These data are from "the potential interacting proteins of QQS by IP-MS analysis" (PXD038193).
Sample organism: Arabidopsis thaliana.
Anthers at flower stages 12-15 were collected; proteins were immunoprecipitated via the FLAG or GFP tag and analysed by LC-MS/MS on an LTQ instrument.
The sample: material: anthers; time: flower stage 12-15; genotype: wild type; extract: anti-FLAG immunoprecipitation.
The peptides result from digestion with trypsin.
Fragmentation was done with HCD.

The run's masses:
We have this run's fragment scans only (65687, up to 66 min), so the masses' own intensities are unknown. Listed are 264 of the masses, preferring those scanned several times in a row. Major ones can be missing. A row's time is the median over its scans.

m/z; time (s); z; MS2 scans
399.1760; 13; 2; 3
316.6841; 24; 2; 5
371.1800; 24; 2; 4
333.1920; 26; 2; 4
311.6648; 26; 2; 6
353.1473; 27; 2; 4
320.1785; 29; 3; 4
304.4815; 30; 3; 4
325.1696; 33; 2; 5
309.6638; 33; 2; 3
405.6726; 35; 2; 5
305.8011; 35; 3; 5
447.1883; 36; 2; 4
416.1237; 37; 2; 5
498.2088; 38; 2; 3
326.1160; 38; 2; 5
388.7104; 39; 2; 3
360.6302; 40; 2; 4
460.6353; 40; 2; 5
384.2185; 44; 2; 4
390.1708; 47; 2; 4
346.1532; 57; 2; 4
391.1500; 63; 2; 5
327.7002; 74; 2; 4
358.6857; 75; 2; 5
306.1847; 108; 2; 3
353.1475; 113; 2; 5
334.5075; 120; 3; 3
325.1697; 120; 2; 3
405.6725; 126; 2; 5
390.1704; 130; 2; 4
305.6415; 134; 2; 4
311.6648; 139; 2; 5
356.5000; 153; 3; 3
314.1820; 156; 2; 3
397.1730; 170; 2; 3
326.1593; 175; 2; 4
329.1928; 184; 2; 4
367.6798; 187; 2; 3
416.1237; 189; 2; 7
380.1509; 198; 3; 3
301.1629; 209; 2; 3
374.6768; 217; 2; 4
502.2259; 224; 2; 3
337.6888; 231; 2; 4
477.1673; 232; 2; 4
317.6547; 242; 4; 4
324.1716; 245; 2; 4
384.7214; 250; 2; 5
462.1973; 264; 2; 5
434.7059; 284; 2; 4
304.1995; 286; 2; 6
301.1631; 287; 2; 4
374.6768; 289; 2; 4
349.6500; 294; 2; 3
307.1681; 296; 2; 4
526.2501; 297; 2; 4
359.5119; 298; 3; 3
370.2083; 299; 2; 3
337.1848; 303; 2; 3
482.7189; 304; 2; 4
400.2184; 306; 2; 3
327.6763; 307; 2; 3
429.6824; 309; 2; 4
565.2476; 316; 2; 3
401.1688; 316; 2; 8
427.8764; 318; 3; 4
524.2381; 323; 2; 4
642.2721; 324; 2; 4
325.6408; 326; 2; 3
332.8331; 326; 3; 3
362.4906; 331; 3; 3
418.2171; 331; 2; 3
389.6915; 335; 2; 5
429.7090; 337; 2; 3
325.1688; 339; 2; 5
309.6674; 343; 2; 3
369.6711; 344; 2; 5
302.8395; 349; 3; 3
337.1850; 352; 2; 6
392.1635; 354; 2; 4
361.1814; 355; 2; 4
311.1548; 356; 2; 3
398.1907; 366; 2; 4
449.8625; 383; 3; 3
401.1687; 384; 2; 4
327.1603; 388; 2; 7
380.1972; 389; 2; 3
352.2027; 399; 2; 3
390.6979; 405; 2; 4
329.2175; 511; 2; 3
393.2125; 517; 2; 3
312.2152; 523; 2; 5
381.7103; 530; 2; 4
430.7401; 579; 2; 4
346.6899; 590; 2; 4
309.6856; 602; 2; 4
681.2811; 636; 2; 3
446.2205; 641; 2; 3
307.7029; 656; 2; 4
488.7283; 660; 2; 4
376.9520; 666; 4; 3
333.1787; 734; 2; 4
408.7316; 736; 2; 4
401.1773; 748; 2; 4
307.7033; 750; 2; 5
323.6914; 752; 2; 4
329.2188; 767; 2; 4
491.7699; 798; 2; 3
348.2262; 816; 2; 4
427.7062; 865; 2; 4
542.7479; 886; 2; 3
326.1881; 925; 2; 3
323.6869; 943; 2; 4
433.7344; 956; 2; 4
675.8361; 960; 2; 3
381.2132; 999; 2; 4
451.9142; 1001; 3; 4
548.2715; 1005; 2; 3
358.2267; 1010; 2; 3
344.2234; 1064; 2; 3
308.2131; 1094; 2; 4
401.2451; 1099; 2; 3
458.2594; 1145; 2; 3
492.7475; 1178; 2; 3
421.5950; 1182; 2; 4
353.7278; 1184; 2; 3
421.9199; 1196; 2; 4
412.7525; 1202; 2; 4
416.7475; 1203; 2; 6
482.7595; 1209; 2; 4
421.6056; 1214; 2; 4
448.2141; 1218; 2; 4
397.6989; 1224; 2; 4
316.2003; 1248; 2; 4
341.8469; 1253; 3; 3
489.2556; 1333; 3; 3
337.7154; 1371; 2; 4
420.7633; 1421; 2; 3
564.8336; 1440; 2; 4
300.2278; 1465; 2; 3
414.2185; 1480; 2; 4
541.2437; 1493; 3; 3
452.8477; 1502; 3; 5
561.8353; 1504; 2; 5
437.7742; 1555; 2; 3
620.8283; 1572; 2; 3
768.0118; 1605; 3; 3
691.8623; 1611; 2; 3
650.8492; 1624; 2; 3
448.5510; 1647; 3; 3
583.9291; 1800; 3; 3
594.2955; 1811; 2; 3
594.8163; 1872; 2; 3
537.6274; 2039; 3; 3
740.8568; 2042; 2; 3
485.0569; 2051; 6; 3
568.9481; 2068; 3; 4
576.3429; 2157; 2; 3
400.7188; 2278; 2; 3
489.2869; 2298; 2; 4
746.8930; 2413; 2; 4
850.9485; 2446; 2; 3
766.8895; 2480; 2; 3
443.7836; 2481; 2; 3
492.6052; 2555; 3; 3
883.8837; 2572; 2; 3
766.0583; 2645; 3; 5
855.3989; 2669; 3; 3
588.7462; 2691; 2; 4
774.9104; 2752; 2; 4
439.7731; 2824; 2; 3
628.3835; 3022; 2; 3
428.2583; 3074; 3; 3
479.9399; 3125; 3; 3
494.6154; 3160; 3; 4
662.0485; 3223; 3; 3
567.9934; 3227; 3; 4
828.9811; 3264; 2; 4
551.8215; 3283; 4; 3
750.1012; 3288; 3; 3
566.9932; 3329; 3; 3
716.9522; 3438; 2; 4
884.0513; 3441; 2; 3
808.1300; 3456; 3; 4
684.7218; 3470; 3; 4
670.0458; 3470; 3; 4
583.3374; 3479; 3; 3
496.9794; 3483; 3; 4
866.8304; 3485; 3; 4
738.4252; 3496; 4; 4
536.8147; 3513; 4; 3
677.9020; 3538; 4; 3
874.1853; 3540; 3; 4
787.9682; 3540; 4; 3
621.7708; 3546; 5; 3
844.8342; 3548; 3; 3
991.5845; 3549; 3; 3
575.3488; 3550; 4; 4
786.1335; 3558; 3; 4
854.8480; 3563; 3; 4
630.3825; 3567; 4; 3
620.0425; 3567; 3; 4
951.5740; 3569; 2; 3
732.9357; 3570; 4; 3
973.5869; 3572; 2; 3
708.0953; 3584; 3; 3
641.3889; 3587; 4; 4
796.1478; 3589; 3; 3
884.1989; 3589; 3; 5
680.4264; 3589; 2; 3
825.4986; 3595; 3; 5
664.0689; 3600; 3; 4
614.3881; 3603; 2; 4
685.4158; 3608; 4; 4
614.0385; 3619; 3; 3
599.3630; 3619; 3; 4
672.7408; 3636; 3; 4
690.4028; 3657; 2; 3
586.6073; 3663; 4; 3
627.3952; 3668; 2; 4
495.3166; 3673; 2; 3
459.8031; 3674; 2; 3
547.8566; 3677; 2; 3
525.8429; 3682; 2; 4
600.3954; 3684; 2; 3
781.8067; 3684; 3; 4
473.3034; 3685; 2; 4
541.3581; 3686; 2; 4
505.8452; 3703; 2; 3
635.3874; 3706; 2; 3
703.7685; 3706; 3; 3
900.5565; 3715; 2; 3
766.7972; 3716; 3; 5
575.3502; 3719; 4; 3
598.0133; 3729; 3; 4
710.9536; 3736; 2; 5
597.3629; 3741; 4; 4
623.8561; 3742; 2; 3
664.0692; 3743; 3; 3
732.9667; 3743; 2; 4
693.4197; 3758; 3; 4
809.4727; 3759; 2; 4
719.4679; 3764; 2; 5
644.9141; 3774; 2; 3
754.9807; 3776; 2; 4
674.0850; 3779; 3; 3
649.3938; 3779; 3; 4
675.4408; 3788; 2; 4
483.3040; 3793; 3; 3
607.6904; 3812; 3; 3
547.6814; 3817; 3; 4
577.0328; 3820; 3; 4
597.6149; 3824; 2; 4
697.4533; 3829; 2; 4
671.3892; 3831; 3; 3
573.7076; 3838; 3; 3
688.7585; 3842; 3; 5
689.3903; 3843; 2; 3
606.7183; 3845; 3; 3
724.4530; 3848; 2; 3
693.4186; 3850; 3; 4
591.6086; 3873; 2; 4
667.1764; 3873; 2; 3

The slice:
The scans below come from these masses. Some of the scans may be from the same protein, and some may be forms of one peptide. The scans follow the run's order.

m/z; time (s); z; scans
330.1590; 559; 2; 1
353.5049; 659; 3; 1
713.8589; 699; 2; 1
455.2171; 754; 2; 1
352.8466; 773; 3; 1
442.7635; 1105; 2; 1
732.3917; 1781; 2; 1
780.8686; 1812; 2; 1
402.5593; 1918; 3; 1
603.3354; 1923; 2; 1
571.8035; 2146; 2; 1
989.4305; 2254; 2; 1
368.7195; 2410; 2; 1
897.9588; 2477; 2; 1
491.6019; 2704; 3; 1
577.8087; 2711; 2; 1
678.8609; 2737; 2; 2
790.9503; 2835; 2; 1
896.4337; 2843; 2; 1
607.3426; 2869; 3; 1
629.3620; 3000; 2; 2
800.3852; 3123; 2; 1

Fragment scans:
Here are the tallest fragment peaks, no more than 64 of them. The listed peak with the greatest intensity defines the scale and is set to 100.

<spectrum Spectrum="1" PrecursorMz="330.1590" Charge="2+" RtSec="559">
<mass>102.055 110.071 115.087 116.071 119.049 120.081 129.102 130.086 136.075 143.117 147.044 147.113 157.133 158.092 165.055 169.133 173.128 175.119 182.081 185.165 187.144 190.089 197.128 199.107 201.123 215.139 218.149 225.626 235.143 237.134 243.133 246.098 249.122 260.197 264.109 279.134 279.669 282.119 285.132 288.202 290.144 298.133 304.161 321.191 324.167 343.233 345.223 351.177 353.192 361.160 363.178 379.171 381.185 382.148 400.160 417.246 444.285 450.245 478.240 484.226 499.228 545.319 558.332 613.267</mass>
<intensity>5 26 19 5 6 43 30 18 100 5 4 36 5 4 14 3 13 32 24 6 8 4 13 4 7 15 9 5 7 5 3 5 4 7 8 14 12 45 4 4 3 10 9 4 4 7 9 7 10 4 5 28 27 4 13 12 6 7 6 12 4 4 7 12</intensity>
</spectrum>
Sequences that fit: unassigned

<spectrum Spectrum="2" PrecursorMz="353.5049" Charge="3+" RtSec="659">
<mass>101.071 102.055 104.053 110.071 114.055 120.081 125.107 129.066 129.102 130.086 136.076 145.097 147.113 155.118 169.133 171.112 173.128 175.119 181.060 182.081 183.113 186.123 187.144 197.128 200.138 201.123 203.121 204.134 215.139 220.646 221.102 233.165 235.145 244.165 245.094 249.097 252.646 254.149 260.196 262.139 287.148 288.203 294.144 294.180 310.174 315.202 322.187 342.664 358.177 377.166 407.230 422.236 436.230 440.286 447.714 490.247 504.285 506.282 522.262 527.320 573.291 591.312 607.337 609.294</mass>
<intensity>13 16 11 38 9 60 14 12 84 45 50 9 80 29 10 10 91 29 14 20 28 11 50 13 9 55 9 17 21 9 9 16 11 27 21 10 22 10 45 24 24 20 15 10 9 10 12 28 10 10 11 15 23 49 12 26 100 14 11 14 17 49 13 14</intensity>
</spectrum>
Sequences that fit:
* ENLEHNFR, high
Peaks accounted for:
175.119 y1
322.187 y2
436.230 y3
573.291 y4
287.148 y4^2+
342.664 y5-H2O^2+
102.055 a1
110.071 imm(H)
120.081 imm(F)

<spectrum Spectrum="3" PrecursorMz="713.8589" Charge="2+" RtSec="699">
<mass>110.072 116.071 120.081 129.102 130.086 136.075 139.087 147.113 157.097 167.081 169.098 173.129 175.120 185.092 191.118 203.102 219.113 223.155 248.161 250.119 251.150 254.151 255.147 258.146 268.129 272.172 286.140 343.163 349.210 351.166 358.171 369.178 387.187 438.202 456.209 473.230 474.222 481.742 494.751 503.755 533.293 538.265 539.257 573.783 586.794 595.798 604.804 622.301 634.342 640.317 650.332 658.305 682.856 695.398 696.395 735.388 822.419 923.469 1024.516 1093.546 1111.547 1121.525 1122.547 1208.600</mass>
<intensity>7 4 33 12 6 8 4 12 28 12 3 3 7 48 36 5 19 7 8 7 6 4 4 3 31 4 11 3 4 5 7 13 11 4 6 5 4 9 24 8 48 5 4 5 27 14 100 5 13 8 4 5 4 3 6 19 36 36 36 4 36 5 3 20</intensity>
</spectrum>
Sequences that fit:
* FAPSTTSTTPSTTK, very high
Peaks accounted for:
147.113 y1
248.161 y2
349.210 y3
533.293 y5
634.342 y6
735.388 y7
822.419 y8
923.469 y9
1024.516 y10
1111.547 y11
1208.600 y12
604.804 y12^2+
640.317 y13^2+
219.113 b2
129.102 y1-H2O
130.086 y1-NH3
503.755 y10-H2O^2+
1093.546 y11-H2O
595.798 y12-H2O^2+
191.118 a2
157.097 PS-CO internal
167.081 PS-H2O internal
169.098 AP internal
185.092 PS internal
203.102 TT internal
268.129 PST-H2O internal
286.140 PST internal
387.187 PSTT internal
474.222 PSTTS internal
120.081 imm(F)

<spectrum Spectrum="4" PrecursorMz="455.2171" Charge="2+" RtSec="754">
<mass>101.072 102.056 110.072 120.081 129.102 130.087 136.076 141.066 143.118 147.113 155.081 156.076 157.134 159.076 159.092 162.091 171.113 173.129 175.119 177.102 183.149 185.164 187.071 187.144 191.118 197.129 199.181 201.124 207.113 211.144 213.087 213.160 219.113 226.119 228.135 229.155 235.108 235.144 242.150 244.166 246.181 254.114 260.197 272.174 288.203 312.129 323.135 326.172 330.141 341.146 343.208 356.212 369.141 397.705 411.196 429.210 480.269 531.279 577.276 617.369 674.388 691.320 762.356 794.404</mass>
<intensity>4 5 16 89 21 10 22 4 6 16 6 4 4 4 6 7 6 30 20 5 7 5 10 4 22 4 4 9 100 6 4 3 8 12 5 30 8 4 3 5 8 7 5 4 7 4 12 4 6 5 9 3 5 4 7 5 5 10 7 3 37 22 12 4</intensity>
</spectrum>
Sequences that fit:
* FANC(+57.02)ELR, very high
Peaks accounted for:
175.119 y1
288.203 y2
577.276 y4
691.320 y5
762.356 y6
219.113 b2
191.118 a2
102.056 imm(E)
120.081 imm(F)

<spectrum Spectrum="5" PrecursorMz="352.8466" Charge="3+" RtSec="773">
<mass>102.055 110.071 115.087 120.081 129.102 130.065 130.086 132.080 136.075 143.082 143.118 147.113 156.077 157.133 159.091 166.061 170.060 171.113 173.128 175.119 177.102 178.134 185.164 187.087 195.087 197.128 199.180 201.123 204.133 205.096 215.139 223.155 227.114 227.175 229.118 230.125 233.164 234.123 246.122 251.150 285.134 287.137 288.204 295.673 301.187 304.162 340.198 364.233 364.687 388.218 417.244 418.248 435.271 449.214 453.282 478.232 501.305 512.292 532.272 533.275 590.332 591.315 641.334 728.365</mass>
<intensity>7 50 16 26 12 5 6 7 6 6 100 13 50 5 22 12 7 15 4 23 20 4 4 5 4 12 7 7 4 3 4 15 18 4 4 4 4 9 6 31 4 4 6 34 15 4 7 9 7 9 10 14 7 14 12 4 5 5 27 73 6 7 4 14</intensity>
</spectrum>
Sequences that fit:
* AAWSESHIR, very high
Peaks accounted for:
175.119 y1
288.204 y2
512.292 y4
641.334 y5
728.365 y6
364.687 y6^2+
143.082 b2
449.214 y7-NH3^2+
115.087 a2
102.055 imm(E)
110.071 imm(H)
159.091 imm(W)

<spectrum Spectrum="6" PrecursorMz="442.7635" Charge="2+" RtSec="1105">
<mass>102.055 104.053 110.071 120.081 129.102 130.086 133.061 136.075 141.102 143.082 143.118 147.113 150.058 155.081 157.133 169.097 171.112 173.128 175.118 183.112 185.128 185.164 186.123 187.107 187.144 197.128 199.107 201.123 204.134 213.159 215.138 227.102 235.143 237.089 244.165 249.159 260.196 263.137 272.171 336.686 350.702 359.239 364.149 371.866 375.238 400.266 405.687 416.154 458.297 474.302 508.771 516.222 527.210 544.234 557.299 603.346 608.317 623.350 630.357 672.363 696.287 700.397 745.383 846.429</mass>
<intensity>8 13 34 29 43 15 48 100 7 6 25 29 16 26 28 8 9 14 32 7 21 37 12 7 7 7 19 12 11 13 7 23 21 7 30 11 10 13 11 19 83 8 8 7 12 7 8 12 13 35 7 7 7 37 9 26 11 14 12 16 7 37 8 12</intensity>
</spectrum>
Sequences that fit:
* IAPEVLSR, very high
Peaks accounted for:
175.118 y1
375.238 y3
474.302 y4
603.346 y5
700.397 y6
350.702 y6^2+
185.128 b2
157.133 a2
102.055 imm(E)

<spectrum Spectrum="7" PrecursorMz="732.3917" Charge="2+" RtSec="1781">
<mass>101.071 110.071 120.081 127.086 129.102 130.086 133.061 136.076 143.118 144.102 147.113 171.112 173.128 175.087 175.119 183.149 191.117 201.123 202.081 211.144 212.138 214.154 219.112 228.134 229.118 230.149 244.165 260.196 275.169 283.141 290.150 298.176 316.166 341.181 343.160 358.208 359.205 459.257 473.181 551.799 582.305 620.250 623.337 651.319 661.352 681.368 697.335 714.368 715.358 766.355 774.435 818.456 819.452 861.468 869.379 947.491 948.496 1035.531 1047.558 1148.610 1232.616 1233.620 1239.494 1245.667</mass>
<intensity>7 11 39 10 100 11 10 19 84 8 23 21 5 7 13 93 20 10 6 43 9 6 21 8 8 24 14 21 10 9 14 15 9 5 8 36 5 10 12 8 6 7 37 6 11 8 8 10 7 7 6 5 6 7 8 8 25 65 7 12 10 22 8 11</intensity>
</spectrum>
Sequences that fit:
* FAPISSSLTTTPNK, very high
Peaks accounted for:
147.113 y1
358.208 y3
459.257 y4
661.352 y6
774.435 y7
861.468 y8
948.496 y9
1035.531 y10
1148.610 y11
1245.667 y12
623.337 y12^2+
219.112 b2
316.166 b3
129.102 y1-H2O
130.086 y1-NH3
341.181 y3-NH3
191.117 a2
298.176 PIS internal
120.081 imm(F)

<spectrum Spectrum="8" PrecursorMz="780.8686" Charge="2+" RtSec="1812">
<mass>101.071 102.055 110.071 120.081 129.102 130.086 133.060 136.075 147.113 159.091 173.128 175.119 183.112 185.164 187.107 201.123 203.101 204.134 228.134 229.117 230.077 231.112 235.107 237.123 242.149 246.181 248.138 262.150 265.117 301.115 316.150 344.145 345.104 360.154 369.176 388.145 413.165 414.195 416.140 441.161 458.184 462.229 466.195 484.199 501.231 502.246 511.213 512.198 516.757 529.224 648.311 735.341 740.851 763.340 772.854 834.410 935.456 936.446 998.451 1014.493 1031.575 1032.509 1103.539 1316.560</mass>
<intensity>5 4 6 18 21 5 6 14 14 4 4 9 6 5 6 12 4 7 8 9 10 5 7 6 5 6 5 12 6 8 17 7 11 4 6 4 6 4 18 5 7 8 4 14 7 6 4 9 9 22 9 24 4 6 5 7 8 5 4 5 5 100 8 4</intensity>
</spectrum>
Sequences that fit:
* LDDNAPTVSWAESR, very high
Peaks accounted for:
175.119 y1
262.150 y2
462.229 y4
648.311 y5
735.341 y6
834.410 y7
935.456 y8
1032.509 y9
516.757 y9^2+
1103.539 y10
229.117 b2
344.145 b3
458.184 b4
529.224 b5
1014.493 y9-H2O
441.161 b4-NH3
511.213 b5-H2O
512.198 b5-NH3
201.123 a2
316.150 a3
501.231 a5
187.107 VS internal
230.077 DN internal
301.115 DNA internal
345.104 DDN internal
416.140 DDNA internal
102.055 imm(E)
159.091 imm(W)

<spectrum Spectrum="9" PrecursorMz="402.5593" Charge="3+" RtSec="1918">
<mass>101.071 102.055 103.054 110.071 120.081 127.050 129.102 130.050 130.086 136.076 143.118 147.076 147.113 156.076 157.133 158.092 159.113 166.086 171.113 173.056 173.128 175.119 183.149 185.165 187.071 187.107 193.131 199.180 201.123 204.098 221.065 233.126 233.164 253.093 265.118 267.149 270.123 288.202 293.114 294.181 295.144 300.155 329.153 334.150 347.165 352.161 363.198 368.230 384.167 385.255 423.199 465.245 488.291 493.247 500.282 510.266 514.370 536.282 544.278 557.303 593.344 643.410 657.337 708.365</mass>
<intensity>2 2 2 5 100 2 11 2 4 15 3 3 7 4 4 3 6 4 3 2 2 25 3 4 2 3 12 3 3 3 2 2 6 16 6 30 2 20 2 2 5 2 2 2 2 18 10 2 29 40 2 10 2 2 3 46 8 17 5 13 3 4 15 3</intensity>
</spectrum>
Sequences that fit:
* DHVIALGDPLR, very high
Peaks accounted for:
175.119 y1
288.202 y2
385.255 y3
193.131 y3^2+
500.282 y4
557.303 y5
253.093 b2
127.050 b2^2+
352.161 b3
465.245 b4
233.126 b4^2+
536.282 b5
158.092 y1-NH3
368.230 y3-NH3
334.150 b3-H2O
110.071 imm(H)

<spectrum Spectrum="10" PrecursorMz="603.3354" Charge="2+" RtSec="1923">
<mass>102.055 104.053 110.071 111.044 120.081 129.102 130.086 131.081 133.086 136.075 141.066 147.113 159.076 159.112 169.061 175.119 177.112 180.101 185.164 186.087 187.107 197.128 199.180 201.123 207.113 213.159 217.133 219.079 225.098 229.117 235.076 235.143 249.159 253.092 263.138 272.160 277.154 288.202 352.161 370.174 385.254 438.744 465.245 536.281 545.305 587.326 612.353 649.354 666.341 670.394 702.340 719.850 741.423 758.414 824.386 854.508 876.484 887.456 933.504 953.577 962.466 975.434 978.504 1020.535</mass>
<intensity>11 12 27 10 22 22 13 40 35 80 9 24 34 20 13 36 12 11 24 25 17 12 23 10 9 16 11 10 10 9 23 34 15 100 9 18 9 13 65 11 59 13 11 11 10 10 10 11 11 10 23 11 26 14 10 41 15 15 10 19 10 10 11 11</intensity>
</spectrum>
The same neutral mass as scan 9, in a different charge state and at about the same time. The peaks in common include scan 9's b2, b3, b4, b5, y1, y2 and y3.
Sequences that fit:
* DHVIALGDPLR, very high
Peaks accounted for:
175.119 y1
288.202 y2
385.254 y3
670.394 y6
741.423 y7
854.508 y8
953.577 y9
253.092 b2
352.161 b3
465.245 b4
536.281 b5
225.098 a2
110.071 imm(H)

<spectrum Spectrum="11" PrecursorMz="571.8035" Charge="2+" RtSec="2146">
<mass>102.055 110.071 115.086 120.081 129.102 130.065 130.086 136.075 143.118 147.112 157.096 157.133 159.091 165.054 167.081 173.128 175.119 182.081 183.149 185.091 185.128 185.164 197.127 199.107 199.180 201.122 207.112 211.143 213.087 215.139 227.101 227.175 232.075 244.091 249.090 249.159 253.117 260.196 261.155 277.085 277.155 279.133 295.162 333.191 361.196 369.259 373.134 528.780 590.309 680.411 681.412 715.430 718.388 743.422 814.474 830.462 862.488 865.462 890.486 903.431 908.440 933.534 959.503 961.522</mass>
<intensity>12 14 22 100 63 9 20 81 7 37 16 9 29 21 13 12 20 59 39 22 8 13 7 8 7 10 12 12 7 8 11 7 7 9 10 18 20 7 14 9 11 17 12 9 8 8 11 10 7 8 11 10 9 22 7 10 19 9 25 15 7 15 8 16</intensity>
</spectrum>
Sequences that fit:
* VLRPGGYFAY, low
Peaks accounted for:
182.081 y1
253.117 y2
369.259 b3
743.422 b7
890.486 b8
961.522 b9
185.164 a2
862.488 a8
933.534 a9
120.081 imm(F)
136.075 imm(Y)

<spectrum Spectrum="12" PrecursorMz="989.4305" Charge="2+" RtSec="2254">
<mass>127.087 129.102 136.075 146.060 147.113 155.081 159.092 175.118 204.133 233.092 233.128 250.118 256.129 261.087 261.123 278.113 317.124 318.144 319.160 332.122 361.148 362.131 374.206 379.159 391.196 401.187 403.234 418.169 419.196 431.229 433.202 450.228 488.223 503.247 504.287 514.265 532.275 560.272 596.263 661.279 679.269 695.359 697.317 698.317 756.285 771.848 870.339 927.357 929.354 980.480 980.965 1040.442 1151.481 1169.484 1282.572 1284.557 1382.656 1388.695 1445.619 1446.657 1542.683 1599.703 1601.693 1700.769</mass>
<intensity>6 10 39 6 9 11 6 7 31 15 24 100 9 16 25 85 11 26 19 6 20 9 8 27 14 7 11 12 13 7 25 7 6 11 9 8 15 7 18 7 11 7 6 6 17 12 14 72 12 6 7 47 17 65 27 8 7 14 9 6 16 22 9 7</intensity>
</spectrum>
Sequences that fit:
* NYTGPYIELGNC(+57.02)YNDGK, high
Peaks accounted for:
147.113 y1
204.133 y2
319.160 y3
433.202 y4
596.263 y5
870.339 y7
927.357 y8
1040.442 y9
1169.484 y10
1282.572 y11
1445.619 y12
1542.683 y13
771.848 y13^2+
1599.703 y14
278.113 b2
379.159 b3
129.102 y1-H2O
1151.481 y10-H2O
261.087 b2-NH3
361.148 b3-H2O
362.131 b3-NH3
418.169 b4-H2O
679.269 b6-NH3
250.118 a2
127.087 GP-CO internal
155.081 GP internal
233.128 PY-CO internal
256.129 TGP internal
261.123 PY internal
318.144 GPY internal
374.206 PYI internal
431.229 GPYI internal
503.247 PYIE internal
136.075 imm(Y)

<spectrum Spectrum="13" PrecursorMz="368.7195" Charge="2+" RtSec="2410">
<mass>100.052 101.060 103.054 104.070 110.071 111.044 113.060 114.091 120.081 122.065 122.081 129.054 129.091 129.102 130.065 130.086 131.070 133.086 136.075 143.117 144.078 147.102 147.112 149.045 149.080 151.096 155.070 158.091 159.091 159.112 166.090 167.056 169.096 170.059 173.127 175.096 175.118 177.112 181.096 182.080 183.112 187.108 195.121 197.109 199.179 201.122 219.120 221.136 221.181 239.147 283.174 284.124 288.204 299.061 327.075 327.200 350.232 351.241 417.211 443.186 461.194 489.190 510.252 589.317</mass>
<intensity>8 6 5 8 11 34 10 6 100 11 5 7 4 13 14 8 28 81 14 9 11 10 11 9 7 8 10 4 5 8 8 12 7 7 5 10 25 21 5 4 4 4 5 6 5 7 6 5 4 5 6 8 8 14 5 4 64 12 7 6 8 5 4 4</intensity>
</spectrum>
Sequences that fit: none found

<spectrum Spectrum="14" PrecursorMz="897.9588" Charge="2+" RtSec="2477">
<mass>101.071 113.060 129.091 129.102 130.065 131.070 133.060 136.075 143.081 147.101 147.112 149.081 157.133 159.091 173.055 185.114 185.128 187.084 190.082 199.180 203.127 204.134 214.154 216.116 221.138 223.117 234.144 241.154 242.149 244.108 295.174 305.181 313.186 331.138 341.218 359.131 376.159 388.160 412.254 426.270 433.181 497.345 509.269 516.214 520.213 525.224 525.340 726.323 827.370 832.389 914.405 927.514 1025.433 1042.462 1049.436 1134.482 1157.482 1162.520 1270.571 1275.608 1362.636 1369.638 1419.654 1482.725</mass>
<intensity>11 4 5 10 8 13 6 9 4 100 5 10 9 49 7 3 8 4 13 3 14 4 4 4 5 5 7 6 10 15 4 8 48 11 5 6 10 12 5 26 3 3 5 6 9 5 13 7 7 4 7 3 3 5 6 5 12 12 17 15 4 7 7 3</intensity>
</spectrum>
Sequences that fit:
* AIQLVLDQSTGC(+57.02)GFASK, very high
Peaks accounted for:
147.112 y1
234.144 y2
305.181 y3
509.269 y5
726.323 y7
827.370 y8
914.405 y9
1042.462 y10
1157.482 y11
1270.571 y12
1369.638 y13
1482.725 y14
185.128 b2
313.186 b3
426.270 b4
525.340 b5
129.102 y1-H2O
1025.433 y10-NH3
295.174 b3-H2O
157.133 a2
497.345 a5
341.218 QLV internal
101.071 imm(Q)

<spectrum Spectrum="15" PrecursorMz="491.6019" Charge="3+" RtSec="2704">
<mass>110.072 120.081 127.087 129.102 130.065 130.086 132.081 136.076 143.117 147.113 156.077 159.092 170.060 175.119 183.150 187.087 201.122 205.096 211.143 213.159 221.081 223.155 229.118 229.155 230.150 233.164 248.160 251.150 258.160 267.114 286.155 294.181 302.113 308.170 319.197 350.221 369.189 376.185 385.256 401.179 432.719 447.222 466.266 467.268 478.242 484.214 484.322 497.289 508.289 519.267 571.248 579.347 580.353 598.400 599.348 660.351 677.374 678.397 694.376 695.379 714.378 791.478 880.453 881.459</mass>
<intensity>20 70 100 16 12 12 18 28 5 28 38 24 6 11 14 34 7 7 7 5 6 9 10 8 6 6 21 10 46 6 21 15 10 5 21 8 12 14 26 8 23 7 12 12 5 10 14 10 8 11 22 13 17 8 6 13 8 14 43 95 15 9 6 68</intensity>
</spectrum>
Sequences that fit:
* HIVFYVDDVPIR, very high
Peaks accounted for:
175.119 y1
385.256 y3
484.322 y4
599.348 y5
714.378 y6
251.150 b2
350.221 b3
497.289 b4
660.351 b5
223.155 a2
110.072 imm(H)
120.081 imm(F)
136.076 imm(Y)
Further peaks fit a co-eluting peptide: VWDLFATK, 2+, precursor 490.27. Ions: y1 147.113, y2 248.160, b2 286.155, y3 319.197, b3 401.179, y4 466.266, y5 579.347, y6 694.376, y7 880.453

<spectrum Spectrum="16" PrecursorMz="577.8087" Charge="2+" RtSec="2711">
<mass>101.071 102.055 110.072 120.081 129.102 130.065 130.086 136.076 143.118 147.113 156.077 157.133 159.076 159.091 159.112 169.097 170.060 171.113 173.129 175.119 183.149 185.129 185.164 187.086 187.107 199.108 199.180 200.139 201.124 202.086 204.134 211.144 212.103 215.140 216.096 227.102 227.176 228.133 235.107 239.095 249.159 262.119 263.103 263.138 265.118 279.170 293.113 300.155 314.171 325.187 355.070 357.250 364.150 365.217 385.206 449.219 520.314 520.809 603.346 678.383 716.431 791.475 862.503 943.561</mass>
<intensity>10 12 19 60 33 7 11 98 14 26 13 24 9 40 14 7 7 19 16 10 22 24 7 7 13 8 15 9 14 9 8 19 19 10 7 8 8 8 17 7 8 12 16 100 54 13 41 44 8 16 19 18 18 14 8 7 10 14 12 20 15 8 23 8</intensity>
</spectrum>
Sequences that fit:
* YEAIAEIFAK, very high
Peaks accounted for:
147.113 y1
365.217 y3
678.383 y6
862.503 y8
293.113 b2
364.150 b3
129.102 y1-H2O
130.086 y1-NH3
200.139 y2-H2O
201.124 y2-NH3
265.118 a2
314.171 EAI internal
385.206 EAIA internal
102.055 imm(E)
120.081 imm(F)
136.076 imm(Y)

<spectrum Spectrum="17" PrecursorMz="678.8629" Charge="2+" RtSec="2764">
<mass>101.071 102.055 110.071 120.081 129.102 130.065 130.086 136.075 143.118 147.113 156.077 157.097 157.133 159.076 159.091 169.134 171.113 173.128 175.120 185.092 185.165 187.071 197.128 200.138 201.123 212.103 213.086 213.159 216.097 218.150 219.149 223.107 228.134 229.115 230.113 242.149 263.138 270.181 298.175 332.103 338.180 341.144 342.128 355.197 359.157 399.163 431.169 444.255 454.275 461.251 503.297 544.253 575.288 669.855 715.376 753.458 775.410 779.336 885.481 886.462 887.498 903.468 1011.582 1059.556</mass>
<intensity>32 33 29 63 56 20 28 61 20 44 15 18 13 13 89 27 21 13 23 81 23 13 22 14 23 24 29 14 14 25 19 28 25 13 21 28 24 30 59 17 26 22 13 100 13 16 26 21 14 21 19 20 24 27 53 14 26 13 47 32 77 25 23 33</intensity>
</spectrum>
Sequences that fit:
* QTEIGLPDWVAK, very high
Peaks accounted for:
147.113 y1
218.150 y2
503.297 y4
715.376 y6
885.481 y8
230.113 b2
359.157 b3
129.102 y1-H2O
130.086 y1-NH3
200.138 y2-H2O
201.123 y2-NH3
212.103 b2-H2O
213.086 b2-NH3
341.144 b3-H2O
342.128 b3-NH3
101.071 a1
669.855 prec-H2O^2+
399.163 PDW internal
102.055 imm(E)
159.091 imm(W)

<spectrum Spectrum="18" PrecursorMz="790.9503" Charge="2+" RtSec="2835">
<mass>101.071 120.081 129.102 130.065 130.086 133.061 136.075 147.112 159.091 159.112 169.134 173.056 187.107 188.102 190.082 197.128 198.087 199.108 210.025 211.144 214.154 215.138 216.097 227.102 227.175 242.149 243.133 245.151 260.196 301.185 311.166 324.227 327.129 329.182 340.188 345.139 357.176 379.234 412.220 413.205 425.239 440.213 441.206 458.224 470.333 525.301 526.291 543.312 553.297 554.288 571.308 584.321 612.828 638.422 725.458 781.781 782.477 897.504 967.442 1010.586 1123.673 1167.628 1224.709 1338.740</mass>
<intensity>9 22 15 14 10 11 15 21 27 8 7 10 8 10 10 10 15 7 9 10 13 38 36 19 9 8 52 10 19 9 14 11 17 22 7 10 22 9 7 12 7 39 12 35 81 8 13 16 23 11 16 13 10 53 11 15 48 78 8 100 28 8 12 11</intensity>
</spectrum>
Sequences that fit:
* LENTLLDGSPAPLLK, very high
Peaks accounted for:
147.112 y1
260.196 y2
470.333 y4
638.422 y6
725.458 y7
782.477 y8
897.504 y9
1010.586 y10
1123.673 y11
1224.709 y12
243.133 b2
357.176 b3
458.224 b4
571.308 b5
129.102 y1-H2O
130.086 y1-NH3
440.213 b4-H2O
553.297 b5-H2O
215.138 a2
329.182 a3
543.312 a5
173.056 DG internal
188.102 NT-CO internal
198.087 NT-H2O internal
211.144 PL internal
216.097 NT internal
227.175 LL internal
324.227 PLL internal
327.129 ENT-H2O internal
345.139 ENT internal
379.234 PAPL internal

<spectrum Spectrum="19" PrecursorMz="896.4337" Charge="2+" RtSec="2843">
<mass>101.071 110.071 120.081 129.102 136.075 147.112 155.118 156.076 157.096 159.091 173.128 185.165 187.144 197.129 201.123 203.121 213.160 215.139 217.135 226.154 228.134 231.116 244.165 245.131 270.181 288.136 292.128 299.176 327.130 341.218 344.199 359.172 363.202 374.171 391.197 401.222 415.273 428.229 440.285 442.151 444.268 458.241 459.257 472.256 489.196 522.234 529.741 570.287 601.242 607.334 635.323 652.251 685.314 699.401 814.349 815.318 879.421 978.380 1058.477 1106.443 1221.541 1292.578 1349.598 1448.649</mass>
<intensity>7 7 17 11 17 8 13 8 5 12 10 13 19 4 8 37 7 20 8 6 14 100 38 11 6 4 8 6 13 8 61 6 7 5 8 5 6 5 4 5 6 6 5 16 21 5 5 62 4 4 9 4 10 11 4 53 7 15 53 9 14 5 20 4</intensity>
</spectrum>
Sequences that fit:
* VMLVGAYPFEDPNDPK, very high
Peaks accounted for:
147.112 y1
244.165 y2
570.287 y5
685.314 y6
814.349 y7
1058.477 y9
529.741 y9^2+
1221.541 y10
1292.578 y11
1349.598 y12
231.116 b2
344.199 b3
129.102 y1-H2O
226.154 y2-H2O
203.121 a2
157.096 VG internal
185.165 LV-CO internal
213.160 LV internal
217.135 ML-CO internal
228.134 VGA internal
245.131 ML internal
270.181 LVG internal
292.128 GAY internal
327.130 DPN internal
341.218 LVGA internal
374.171 PFE internal
391.197 VGAY internal
401.222 MLVG internal
489.196 PFED internal
120.081 imm(F)
136.075 imm(Y)

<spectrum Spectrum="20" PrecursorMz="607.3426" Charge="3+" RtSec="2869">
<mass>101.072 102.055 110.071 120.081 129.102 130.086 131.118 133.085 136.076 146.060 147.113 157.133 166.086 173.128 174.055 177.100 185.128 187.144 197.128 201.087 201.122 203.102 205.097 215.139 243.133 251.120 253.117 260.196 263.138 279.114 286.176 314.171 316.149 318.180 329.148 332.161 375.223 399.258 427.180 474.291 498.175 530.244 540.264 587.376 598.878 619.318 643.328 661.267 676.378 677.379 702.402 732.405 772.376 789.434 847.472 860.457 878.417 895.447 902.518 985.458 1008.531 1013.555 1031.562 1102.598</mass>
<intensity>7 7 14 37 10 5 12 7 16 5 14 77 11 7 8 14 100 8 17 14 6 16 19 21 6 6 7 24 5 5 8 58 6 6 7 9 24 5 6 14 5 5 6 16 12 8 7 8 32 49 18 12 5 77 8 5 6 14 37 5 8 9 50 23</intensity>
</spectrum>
Sequences that fit:
* LTALHPDVLQLC(+57.02)LQAK, high
Peaks accounted for:
147.113 y1
619.318 y5
732.405 y6
860.457 y7
215.139 b2
286.176 b3
399.258 b4
847.472 b8
129.102 y1-H2O
130.086 y1-NH3
201.122 y2-NH3
197.128 b2-H2O
187.144 a2
101.072 imm(Q)
110.071 imm(H)

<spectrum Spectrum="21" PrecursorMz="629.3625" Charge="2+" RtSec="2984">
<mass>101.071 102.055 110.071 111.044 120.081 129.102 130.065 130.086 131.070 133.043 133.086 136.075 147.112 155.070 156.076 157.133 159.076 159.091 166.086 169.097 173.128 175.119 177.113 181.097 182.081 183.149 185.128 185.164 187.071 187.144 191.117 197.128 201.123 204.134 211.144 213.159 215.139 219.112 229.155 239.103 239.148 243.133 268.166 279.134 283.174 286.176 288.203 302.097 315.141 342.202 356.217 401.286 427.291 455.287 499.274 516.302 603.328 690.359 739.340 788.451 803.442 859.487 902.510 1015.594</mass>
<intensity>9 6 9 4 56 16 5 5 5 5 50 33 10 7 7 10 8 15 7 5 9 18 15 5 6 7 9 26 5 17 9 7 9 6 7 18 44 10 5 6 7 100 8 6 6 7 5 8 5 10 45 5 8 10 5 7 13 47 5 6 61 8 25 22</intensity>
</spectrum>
Sequences that fit:
* IELVISSPLMR, very high
Peaks accounted for:
175.119 y1
603.328 y5
690.359 y6
803.442 y7
902.510 y8
1015.594 y9
243.133 b2
356.217 b3
455.287 b4
499.274 y4-NH3
215.139 a2
427.291 a4
173.128 IS-CO internal
183.149 PL-CO internal
185.164 LV-CO internal
201.123 IS internal
211.144 PL internal
213.159 LV internal
342.202 ELV internal
102.055 imm(E)

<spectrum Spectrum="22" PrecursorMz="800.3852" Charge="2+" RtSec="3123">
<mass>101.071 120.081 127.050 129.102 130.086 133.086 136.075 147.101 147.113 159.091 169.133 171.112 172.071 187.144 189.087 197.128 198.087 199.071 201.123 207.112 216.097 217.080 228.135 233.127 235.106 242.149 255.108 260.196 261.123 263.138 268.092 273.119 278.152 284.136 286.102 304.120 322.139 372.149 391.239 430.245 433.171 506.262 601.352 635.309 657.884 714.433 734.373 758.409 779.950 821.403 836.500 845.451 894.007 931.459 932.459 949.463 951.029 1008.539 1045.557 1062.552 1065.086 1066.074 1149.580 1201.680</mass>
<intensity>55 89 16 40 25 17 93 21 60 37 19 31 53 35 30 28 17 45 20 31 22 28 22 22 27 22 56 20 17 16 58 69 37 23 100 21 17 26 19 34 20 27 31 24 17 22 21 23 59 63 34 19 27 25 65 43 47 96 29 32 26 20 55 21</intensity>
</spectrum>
Sequences that fit:
* DTSFSLQSVEDIMK, very high
Peaks accounted for:
147.113 y1
278.152 y2
391.239 y3
506.262 y4
635.309 y5
734.373 y6
821.403 y7
949.463 y8
1062.552 y9
1149.580 y10
217.080 b2
304.120 b3
129.102 y1-H2O
130.086 y1-NH3
261.123 y2-NH3
931.459 y8-H2O
199.071 b2-H2O
286.102 b3-H2O
433.171 b4-H2O
189.087 a2
322.139 SFS internal
101.071 imm(Q)
120.081 imm(F)

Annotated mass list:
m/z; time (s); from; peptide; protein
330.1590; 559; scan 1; unassigned; -
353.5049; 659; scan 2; ENLEHNFR; At2g31490 (Q9SIQ8)
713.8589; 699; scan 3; FAPSTTSTTPSTTK; MBP1
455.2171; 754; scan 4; FANC(+57.02)ELR; At5g64460
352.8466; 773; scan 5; AAWSESHIR; XTH6
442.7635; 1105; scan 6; IAPEVLSR; SRK2G (or a close relative)
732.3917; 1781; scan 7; FAPISSSLTTTPNK; MBP1
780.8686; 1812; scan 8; LDDNAPTVSWAESR; RRM domain-containing protein (A0A5S9XK88)
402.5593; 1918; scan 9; DHVIALGDPLR; CSN3
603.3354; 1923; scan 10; DHVIALGDPLR; CSN3
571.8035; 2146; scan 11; VLRPGGYFAY (uncertain); At3g23300 (or a close relative), if the peptide is right
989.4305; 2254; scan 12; NYTGPYIELGNC(+57.02)YNDGK; CSN3
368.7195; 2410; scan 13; unassigned; -
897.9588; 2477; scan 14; AIQLVLDQSTGC(+57.02)GFASK; XTH6
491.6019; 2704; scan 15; HIVFYVDDVPIR; XTH6
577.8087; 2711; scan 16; YEAIAEIFAK; BAM9
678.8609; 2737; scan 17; QTEIGLPDWVAK; BAM9
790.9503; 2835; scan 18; LENTLLDGSPAPLLK; SRK2G (or a close relative)
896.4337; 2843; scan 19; VMLVGAYPFEDPNDPK; SRK2G
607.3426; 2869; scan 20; LTALHPDVLQLC(+57.02)LQAK; CSN3
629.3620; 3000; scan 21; IELVISSPLMR; At5g64460
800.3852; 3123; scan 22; DTSFSLQSVEDIMK; SRK2G

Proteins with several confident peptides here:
- Scans 3 and 7: 2 peptides of Myrosinase-binding protein 1 (MBP1, O65187). These scans cover residues 146-159 and 298-311 of its 462 residues.
- Scans 4 and 21: 2 peptides of Phosphoglycerate mutase-like protein 1 (At5g64460, Q9FGF0). These scans cover residues 73-83 and 233-239 of its 282 residues.
- Scans 5, 14 and 15: 3 peptides of Probable xyloglucan endotransglucosylase/hydrolase protein 6 (XTH6, Q8LF99). These scans cover residues 41-49, 56-72 and 163-174 of its 292 residues.
- Scans 6, 18, 19 and 22: 4 peptides of Serine/threonine-protein kinase SRK2G (SRK2G, P43292). These scans cover residues 126-140, 166-173, 192-207 and 280-293 of its 353 residues. 2 of the peptides could also come from a close relative.
- Scans 9, 10, 12 and 20: 3 peptides of COP9 signalosome complex subunit 3 (CSN3, Q8W575). These scans cover residues 114-124, 143-158 and 255-271 of its 429 residues.
- Scans 16 and 17: 2 peptides of Inactive beta-amylase 9 (BAM9, Q8VYW2). These scans cover residues 172-183 and 394-403 of its 536 residues.